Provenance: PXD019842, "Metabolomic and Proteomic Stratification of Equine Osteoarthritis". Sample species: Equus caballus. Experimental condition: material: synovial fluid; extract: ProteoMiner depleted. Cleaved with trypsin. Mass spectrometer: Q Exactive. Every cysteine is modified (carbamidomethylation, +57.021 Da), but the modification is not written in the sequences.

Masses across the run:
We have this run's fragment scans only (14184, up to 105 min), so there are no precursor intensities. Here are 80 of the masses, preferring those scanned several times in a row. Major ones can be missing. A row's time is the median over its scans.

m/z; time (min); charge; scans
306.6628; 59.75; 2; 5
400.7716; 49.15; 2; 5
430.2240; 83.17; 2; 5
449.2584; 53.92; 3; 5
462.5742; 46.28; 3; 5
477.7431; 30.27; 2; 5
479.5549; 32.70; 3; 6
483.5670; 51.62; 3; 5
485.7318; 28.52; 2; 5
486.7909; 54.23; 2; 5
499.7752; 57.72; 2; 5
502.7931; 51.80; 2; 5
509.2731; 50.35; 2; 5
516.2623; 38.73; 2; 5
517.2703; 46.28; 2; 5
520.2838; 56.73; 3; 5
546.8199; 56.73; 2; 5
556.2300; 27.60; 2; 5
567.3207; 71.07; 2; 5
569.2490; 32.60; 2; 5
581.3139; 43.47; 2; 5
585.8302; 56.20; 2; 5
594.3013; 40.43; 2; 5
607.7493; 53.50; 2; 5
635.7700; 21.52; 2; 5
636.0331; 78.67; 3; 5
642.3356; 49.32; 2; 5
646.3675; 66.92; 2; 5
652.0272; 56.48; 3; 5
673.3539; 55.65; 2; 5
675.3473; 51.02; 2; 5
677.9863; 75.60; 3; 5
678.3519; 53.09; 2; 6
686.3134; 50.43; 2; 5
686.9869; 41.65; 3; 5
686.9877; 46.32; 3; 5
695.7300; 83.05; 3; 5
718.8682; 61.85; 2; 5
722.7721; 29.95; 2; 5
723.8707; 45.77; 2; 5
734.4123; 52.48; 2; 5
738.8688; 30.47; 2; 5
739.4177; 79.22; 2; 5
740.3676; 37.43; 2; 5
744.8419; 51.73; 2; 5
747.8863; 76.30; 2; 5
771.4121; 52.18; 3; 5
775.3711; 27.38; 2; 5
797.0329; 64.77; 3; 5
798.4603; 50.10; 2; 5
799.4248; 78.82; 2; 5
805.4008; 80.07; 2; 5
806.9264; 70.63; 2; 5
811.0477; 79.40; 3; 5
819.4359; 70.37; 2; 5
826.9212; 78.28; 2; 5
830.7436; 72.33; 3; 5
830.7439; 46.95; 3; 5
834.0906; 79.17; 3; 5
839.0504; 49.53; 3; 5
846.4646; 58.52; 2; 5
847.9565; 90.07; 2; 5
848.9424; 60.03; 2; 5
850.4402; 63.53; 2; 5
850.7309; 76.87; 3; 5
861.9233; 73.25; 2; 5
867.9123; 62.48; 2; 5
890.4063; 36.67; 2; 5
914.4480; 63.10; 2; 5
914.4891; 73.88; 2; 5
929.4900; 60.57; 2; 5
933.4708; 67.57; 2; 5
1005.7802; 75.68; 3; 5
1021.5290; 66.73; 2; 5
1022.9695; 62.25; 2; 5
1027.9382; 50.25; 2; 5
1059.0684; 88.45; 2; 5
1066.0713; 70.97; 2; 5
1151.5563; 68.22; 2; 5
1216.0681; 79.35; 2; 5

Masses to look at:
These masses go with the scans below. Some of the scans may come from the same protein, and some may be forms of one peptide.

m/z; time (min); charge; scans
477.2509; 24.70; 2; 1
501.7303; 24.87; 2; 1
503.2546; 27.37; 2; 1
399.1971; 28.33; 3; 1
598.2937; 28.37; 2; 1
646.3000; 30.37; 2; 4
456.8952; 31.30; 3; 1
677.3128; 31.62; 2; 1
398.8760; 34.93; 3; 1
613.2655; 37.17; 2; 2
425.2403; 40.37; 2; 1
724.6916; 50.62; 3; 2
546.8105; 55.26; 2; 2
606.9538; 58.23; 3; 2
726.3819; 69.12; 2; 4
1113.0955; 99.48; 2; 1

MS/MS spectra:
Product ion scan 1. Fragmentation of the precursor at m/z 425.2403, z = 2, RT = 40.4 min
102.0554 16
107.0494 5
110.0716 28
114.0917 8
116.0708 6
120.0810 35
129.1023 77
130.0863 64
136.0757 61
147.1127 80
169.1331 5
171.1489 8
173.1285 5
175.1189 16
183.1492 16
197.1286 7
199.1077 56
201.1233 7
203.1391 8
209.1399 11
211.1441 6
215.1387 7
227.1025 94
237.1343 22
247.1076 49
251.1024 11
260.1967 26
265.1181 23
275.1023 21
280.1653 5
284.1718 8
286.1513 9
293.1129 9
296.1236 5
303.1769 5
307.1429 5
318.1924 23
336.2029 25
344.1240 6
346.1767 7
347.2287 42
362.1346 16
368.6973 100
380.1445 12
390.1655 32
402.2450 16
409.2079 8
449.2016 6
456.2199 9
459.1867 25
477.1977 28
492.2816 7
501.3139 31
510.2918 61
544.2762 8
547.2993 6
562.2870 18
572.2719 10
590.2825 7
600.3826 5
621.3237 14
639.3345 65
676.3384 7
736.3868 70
Annotation:
147.1127: y1
260.1967: y2
347.2287: y3
510.2918: y4
639.3345: y5
736.3868: y6
368.6973: y6(2+)
211.1441: b2
590.2825: b5
129.1023: y1-H2O
130.0863: y1-NH3
492.2816: y4-H2O
621.3237: y5-H2O
572.2719: b5-H2O
183.1492: a2
562.2870: a5
173.1285: internal SL-CO
199.1077: internal PE-CO
201.1233: internal SL
227.1025: internal PE
251.1024: internal YS
265.1181: internal EY-CO
275.1023: internal EY-H2O
293.1129: internal EY
362.1346: internal EYS-H2O
380.1445: internal EYS
390.1655: internal PEY
477.1977: internal PEYS
102.0554: imm(E)
136.0757: imm(Y)
Top candidate: LPEYSLK (99%)
Source protein: Vitamin D-binding protein (GC, F6T0P6)

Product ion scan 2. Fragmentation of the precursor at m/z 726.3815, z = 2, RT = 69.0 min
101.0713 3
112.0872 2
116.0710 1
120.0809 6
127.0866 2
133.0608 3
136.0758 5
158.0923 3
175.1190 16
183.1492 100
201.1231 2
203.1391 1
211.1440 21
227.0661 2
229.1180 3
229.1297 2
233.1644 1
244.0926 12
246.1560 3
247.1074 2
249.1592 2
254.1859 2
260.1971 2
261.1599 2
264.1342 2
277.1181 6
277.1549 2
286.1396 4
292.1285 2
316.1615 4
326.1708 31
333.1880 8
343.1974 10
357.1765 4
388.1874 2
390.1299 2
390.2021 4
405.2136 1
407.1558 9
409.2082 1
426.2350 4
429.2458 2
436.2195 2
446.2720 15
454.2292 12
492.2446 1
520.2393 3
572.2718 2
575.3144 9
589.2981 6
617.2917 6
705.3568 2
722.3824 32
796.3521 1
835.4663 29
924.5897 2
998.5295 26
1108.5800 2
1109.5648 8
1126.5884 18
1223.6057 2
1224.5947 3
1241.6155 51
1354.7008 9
Annotation:
175.1190: y1
246.1560: y2
333.1880: y3
446.2720: y4
575.3144: y5
722.3824: y6
835.4663: y7
998.5295: y8
1126.5884: y9
1241.6155: y10
1354.7008: y11
211.1440: b2
326.1708: b3
454.2292: b4
617.2917: b5
158.0923: y1-NH3
229.1297: y2-NH3
316.1615: y3-NH3
429.2458: y4-NH3
705.3568: y6-NH3
1108.5800: y9-H2O
1109.5648: y9-NH3
1223.6057: y10-H2O
1224.5947: y10-NH3
436.2195: b4-H2O
183.1492: a2
426.2350: a4
589.2981: a5
201.1231: internal LS
229.1180: internal ID
233.1644: internal IF-CO
244.0926: internal DQ
249.1592: internal YI-CO
261.1599: internal IF
264.1342: internal QY-CO
277.1181: internal FE
277.1549: internal YI
292.1285: internal QY
357.1765: internal IDQ
390.2021: internal IFE
405.2136: internal QYI
407.1558: internal DQY
520.2393: internal IDQY
101.0713: imm(Q)
112.0872: imm(R-NH3)
120.0809: imm(F)
136.0758: imm(Y)
Top candidate: PIDQYIFELSAR (99%)
Source protein: Vitamin D-binding protein (GC, F6T0P6)

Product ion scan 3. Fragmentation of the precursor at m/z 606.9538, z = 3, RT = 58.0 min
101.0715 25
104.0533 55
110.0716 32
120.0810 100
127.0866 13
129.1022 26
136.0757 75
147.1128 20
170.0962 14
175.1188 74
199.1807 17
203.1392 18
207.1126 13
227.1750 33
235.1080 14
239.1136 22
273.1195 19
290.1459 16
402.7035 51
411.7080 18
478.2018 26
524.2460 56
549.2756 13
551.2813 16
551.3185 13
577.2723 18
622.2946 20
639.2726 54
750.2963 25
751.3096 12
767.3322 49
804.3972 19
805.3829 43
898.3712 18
Annotation:
175.1188: y1
290.1459: y2
524.2460: y4
639.2726: y5
767.3322: y6
898.3712: y7
411.7080: b7(2+)
273.1195: y2-NH3
239.1136: b2-H2O
478.2018: b4-NH3
577.2723: b5-NH3
804.3972: b7-H2O
805.3829: b7-NH3
402.7035: b7-H2O(2+)
101.0715: a1
207.1126: internal SF-CO
235.1080: internal SF
104.0533: imm(M)
110.0716: imm(H)
120.0810: imm(F)
Top candidate: QQTHVLDVMQDSFDR (99%)
Source protein: Clusterin (CLU, Q29482)

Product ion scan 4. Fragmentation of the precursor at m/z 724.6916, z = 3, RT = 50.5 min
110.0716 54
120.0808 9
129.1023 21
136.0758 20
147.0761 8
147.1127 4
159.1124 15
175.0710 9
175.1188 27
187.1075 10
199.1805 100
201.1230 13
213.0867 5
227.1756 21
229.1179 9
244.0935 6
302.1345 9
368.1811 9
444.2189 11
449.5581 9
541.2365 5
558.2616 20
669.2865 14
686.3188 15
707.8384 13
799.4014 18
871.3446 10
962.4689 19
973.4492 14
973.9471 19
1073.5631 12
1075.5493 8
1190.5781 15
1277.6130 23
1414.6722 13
Annotation:
175.1188: y1
444.2189: y4
558.2616: y5
686.3188: y6
799.4014: y7
962.4689: y8
1075.5493: y9
1190.5781: y10
1277.6130: y11
1414.6722: y12
707.8384: y12(2+)
973.4492: y17(2+)
227.1756: b2
541.2365: y5-NH3
669.2865: y6-NH3
199.1805: a2
159.1124: internal SV-CO
187.1075: internal SV
201.1230: internal IS
213.0867: internal PD
229.1179: internal DI
302.1345: internal SVD
110.0716: imm(H)
136.0758: imm(Y)
973.9471: y17(2+) 13C
Top candidate: LISVDTEHSDIYLQNGPDR (99%)
Source protein: Ceruloplasmin (CP, F6PQ46)

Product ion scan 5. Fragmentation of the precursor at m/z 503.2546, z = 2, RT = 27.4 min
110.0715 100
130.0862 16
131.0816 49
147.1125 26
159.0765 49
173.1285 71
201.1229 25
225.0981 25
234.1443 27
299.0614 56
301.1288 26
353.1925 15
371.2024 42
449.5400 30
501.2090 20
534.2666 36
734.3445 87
Annotation:
147.1125: y1
234.1443: y2
371.2024: y3
534.2666: y4
734.3445: y6
159.0765: b2
130.0862: y1-NH3
353.1925: y3-H2O
131.0816: a2
173.1285: internal SL-CO
201.1229: internal SL
225.0981: internal HS
301.1288: internal YH
501.2090: internal AEYH
110.0715: imm(H)
Top candidate: ASLAEYHSK (99%)
Source protein: Apolipoprotein A-I (APOA1, A0A9L0RR06)

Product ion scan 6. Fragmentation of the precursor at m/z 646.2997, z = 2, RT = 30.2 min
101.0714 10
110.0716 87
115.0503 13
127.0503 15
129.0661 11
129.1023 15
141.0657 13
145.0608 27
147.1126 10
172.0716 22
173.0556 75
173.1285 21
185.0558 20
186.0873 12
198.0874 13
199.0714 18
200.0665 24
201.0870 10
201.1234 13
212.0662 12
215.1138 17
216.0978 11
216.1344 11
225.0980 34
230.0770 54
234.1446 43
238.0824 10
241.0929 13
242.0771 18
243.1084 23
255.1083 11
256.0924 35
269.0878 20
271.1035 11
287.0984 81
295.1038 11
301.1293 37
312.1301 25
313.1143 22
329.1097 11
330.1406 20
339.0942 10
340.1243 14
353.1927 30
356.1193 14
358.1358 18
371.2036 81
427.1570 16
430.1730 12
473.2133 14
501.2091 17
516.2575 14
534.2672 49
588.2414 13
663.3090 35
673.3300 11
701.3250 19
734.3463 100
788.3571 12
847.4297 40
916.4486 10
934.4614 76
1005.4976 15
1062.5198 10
Against scan 5, this peptide measures about 286.09 Da heavier. Shared peaks include scan 5's y1, y2, y3, y4 and y6.
Annotation:
147.1126: y1
234.1446: y2
371.2036: y3
534.2672: y4
663.3090: y5
734.3463: y6
847.4297: y7
934.4614: y8
1005.4976: y9
1062.5198: y10
173.0556: b2
230.0770: b3
287.0984: b4
358.1358: b5
129.1023: y1-H2O
216.1344: y2-H2O
353.1927: y3-H2O
516.2575: y4-H2O
916.4486: y8-H2O
212.0662: b3-H2O
269.0878: b4-H2O
340.1243: b5-H2O
427.1570: b6-H2O
145.0608: a2
330.1406: a5
101.0714: internal GA-CO
115.0503: internal GG
129.0661: internal GA
172.0716: internal GGG
173.1285: internal SL-CO
186.0873: internal GGA
198.0874: internal GAS-H2O
201.0870: internal AE
201.1234: internal SL
216.0978: internal GAS
225.0980: internal HS
243.1084: internal GGGA
301.1293: internal YH
430.1730: internal EYH
501.2091: internal AEYH
110.0716: imm(H)
Top candidate: DGGGASLAEYHSK (99%)
Source protein: Apolipoprotein A-I (APOA1, A0A9L0RR06)

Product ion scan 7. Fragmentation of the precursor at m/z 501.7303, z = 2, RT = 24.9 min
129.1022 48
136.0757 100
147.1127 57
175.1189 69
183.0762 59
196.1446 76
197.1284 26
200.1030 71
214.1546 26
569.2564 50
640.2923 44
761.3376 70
Annotation:
147.1127: y1
569.2564: y5
640.2923: y6
200.1030: b2
129.1022: y1-H2O
183.0762: b2-NH3
136.0757: imm(Y)
Top candidate: AQYASGYDK (99%)
Source protein: Complement factor B (CFB, A0A3Q2IDD2)

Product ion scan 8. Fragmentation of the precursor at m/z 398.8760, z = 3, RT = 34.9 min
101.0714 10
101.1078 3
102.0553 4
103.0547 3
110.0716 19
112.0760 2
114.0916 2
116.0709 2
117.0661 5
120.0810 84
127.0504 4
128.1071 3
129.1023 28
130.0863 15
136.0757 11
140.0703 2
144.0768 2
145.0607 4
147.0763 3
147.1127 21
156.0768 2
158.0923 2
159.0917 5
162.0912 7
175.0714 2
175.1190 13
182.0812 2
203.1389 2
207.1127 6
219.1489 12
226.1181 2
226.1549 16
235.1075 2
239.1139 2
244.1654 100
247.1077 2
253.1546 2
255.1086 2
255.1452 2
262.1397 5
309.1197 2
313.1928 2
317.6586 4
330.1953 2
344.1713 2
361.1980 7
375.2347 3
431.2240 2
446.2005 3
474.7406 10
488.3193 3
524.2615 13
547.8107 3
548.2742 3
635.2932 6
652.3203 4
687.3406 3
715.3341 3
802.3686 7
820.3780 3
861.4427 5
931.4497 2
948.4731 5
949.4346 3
Annotation:
147.1127: y1
262.1397: y2
330.1953: y5(2+)
861.4427: y7
431.2240: y7(2+)
948.4731: y8
474.7406: y8(2+)
548.2742: y9(2+)
129.1023: y1-H2O
130.0863: y1-NH3
931.4497: y8-NH3
219.1489: a2
446.2005: internal SSDR
101.0714: imm(Q)
101.1078: imm(K)
120.0810: imm(F)
Top candidate: VFSSDRLQDK (99%)
Source protein: C-type mannose receptor 2 (MRC2, F6SEM5)

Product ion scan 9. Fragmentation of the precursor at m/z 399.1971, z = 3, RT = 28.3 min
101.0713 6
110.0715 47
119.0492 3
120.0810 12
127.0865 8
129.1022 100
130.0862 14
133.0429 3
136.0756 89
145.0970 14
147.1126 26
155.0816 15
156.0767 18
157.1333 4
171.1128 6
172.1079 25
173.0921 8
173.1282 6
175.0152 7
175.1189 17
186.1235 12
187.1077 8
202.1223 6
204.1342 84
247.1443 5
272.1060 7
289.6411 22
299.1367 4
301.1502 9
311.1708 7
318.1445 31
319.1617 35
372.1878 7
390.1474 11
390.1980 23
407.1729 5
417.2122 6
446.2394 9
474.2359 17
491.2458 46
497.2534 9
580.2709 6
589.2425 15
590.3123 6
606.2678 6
Annotation:
147.1126: y1
204.1342: y2
319.1617: y3
390.1980: y4
491.2458: y5
590.3123: y6
606.2678: b5
129.1022: y1-H2O
130.0862: y1-NH3
186.1235: y2-H2O
187.1077: y2-NH3
301.1502: y3-H2O
372.1878: y4-H2O
272.1060: b2-NH3
589.2425: b5-NH3
133.0429: a1
127.0865: internal PG-CO
145.0970: internal TA-CO
155.0816: internal PG
173.0921: internal TA
318.1445: internal PGY
417.2122: internal PGYV
446.2394: internal KPGY
136.0756: imm(Y)
Top candidate: CKPGYVTADGK (99%)
Source protein: Complement factor H (CFH, F7E3H8)

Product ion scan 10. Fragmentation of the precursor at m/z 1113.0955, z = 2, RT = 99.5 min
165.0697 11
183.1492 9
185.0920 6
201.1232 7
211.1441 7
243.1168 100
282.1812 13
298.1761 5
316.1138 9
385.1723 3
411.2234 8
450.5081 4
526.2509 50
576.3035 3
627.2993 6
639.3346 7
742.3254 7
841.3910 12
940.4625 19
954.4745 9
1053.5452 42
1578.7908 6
Annotation:
298.1761: b3
841.3910: b8
940.4625: b9
1053.5452: b10
1578.7908: b15
201.1232: y2-H2O
282.1812: internal PLA
316.1138: internal AED
385.1723: internal PTAD
411.2234: internal PLAE
526.2509: internal PLAED
627.2993: internal PTADLE
639.3346: internal PLAEDI
Top candidate: VPTADLEDVLPLAEDITTILS (90%)
Source protein: Vitamin D-binding protein (GC, F6T0P6)

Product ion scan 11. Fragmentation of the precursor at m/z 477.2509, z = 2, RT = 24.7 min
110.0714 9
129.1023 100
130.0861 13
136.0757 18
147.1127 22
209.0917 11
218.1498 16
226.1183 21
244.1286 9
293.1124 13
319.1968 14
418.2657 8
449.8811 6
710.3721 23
Annotation:
147.1127: y1
218.1498: y2
319.1968: y3
418.2657: y4
710.3721: y6
244.1286: b2
129.1023: y1-H2O
130.0861: y1-NH3
226.1183: b2-H2O
293.1124: internal YE
136.0757: imm(Y)
Top candidate: DKYEVTAK (99%)
Source protein: Complement component C9 (C9, P48770)

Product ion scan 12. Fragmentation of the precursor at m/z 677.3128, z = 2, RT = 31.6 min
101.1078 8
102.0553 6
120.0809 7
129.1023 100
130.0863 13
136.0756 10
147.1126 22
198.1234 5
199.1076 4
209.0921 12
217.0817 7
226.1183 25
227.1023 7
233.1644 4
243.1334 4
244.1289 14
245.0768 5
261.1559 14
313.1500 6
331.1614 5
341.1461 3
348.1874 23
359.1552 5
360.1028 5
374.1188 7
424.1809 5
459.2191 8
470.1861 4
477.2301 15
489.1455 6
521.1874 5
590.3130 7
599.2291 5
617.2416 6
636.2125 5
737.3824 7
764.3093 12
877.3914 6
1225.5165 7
Annotation:
147.1126: y1
261.1559: y2
348.1874: y3
477.2301: y4
590.3130: y5
737.3824: y6
1225.5165: y10
244.1289: b2
359.1552: b3
617.2416: b5
764.3093: b6
877.3914: b7
129.1023: y1-H2O
130.0863: y1-NH3
459.2191: y4-H2O
226.1183: b2-H2O
227.1023: b2-NH3
341.1461: b3-H2O
470.1861: b4-H2O
599.2291: b5-H2O
101.1078: a1
331.1614: a3
217.0817: internal ES
243.1334: internal IE
245.0768: internal DE
360.1028: internal DDE
374.1188: internal DEE
489.1455: internal DDEE
521.1874: internal DEEF
102.0553: imm(E)
120.0809: imm(F)
Top candidate: KDDEEFIESNK (99%)
Source protein: Ceruloplasmin (CP, F6PQ46)

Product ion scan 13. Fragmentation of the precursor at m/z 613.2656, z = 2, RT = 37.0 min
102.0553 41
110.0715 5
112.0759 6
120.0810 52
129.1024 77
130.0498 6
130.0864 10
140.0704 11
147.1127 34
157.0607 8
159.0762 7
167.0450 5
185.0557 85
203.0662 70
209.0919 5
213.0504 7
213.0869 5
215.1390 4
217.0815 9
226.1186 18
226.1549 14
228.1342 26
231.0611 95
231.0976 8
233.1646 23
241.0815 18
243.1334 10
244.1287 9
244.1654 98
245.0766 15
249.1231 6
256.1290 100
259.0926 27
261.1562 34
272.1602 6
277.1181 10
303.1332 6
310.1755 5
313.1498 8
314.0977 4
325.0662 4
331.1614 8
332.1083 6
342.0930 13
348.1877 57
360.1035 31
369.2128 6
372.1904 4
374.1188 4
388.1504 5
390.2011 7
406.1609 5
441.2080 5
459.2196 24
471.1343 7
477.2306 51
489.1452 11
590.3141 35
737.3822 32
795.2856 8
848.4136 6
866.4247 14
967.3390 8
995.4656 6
Against scan 12, this peptide measures about 128.09 Da lighter. Shared peaks include scan 12's y1, y2, y3, y4, y5 and y6. Shifted by that mass: that scan's b3 to 231.0611 (b2 here), b5 to 489.1452 (b4 here).
Annotation:
147.1127: y1
261.1562: y2
348.1877: y3
477.2306: y4
590.3141: y5
737.3822: y6
866.4247: y7
995.4656: y8
231.0611: b2
360.1035: b3
489.1452: b4
129.1024: y1-H2O
130.0864: y1-NH3
244.1287: y2-NH3
331.1614: y3-NH3
459.2196: y4-H2O
848.4136: y7-H2O
213.0504: b2-H2O
342.0930: b3-H2O
471.1343: b4-H2O
203.0662: a2
332.1083: a3
215.1390: internal IE-CO
217.0815: internal ES
231.0976: internal EE-CO
241.0815: internal EE-H2O
243.1334: internal IE
245.0766: internal DE
249.1231: internal EF-CO
259.0926: internal EE
277.1181: internal EF
372.1904: internal EFI-H2O
374.1188: internal DEE
388.1504: internal EEF-H2O
390.2011: internal EFI
406.1609: internal EEF
102.0553: imm(E)
120.0810: imm(F)
Top candidate: DDEEFIESNK (99%)
Source protein: Ceruloplasmin (CP, F6PQ46)

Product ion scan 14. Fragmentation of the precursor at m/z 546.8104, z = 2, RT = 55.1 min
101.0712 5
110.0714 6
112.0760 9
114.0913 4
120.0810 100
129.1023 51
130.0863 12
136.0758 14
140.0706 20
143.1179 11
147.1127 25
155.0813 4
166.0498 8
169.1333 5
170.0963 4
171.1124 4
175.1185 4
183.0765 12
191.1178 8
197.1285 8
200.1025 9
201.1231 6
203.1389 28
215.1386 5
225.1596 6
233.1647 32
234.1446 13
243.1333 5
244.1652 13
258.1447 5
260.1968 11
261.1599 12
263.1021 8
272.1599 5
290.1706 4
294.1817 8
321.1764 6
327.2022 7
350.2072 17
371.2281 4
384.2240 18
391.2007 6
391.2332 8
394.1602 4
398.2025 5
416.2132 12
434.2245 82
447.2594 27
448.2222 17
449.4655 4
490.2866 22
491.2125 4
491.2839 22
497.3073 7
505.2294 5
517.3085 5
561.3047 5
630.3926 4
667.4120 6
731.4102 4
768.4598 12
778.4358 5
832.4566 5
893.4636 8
Annotation:
147.1127: y1
391.2007: y3
448.2222: y4
561.3047: y5
731.4102: y7
832.4566: y8
261.1599: b2
129.1023: y1-H2O
130.0863: y1-NH3
327.2022: y3-CH4SO
384.2240: y4-CH4SO
497.3073: y5-CH4SO
667.4120: y7-CH4SO
768.4598: y8-CH4SO
233.1647: a2
272.1599: internal TGL
120.0810: imm(F)
Top candidate: IFTGLIGPM[+15.9949]K (65%); alternatively IFTGLIGP[+15.9949]MK (25%)
Positional isomers that this scan does not fully resolve.
Source protein: Ceruloplasmin (CP, F6PQ46)

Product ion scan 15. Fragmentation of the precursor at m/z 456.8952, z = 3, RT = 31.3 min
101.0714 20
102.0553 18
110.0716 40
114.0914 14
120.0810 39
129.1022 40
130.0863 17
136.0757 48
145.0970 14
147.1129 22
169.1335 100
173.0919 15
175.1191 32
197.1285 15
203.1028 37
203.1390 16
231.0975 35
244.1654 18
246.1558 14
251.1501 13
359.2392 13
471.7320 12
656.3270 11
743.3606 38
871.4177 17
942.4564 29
Annotation:
175.1191: y1
246.1558: y2
359.2392: y3
656.3270: y5
743.3606: y6
871.4177: y7
942.4564: y8
471.7320: y8(2+)
197.1285: b2
169.1335: a2
203.1028: internal TE-CO
231.0975: internal TE
251.1501: internal HL
101.0714: imm(Q)
102.0553: imm(E)
110.0716: imm(H)
Top candidate: PVTEAQSCHLAR (99%)
Source protein: Transferrin (TF, F6PKE1)

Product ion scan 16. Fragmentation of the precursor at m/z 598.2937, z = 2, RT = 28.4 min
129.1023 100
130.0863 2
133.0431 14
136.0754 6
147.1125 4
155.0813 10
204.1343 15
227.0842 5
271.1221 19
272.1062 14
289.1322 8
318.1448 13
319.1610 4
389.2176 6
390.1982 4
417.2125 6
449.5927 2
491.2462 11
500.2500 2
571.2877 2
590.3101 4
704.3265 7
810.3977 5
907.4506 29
The same neutral mass as scan 9, in a different charge state and at about the same time. The peaks in common include scan 9's y1, y2, y3, y4, y5 and y6.
Annotation:
147.1125: y1
204.1343: y2
319.1610: y3
390.1982: y4
491.2462: y5
590.3101: y6
810.3977: y8
907.4506: y9
289.1322: b2
129.1023: y1-H2O
130.0863: y1-NH3
271.1221: b2-H2O
272.1062: b2-NH3
133.0431: a1
155.0813: internal PG
318.1448: internal PGY
417.2125: internal PGYV
136.0754: imm(Y)
Top candidate: CKPGYVTADGK (99%)
Source protein: Complement factor H (CFH, F7E3H8)

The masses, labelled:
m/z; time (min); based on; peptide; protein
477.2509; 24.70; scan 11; DKYEVTAK; C9
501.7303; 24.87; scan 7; AQYASGYDK; CFB
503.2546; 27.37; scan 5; ASLAEYHSK; APOA1
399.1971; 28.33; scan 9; CKPGYVTADGK; CFH
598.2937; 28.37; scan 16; CKPGYVTADGK; CFH
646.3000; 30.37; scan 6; DGGGASLAEYHSK; APOA1
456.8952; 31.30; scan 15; PVTEAQSCHLAR; Transferrin (F6PKE1)
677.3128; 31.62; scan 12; KDDEEFIESNK; Ceruloplasmin (F6PQ46)
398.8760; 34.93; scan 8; VFSSDRLQDK; MRC2
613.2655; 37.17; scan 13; DDEEFIESNK; Ceruloplasmin (F6PQ46)
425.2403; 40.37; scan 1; LPEYSLK; Vitamin D-binding protein (F6T0P6)
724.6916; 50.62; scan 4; LISVDTEHSDIYLQNGPDR; Ceruloplasmin (F6PQ46)
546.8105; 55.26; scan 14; IFTGLIGPM[+15.9949]K (site uncertain); Ceruloplasmin (F6PQ46)
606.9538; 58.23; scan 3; QQTHVLDVMQDSFDR; CLU
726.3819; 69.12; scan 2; PIDQYIFELSAR; Vitamin D-binding protein (F6T0P6)
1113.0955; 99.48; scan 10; VPTADLEDVLPLAEDITTILS; Vitamin D-binding protein (F6T0P6)

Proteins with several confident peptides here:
- Scans 1, 2 and 10: 3 peptides of Vitamin D-binding protein (GC, F6T0P6). These scans cover residues 257-277, 292-298 and 356-367 of its 488 residues.
- Scans 4, 12, 13 and 14: 4 peptides of Ceruloplasmin (CP, F6PQ46). These scans cover residues 43-61, 548-557 and 945-955 of its 1066 residues.
- Scans 5 and 6: 2 peptides of Apolipoprotein A-I (APOA1, A0A9L0RR06). These scans cover residues 191-203 of its 251 residues.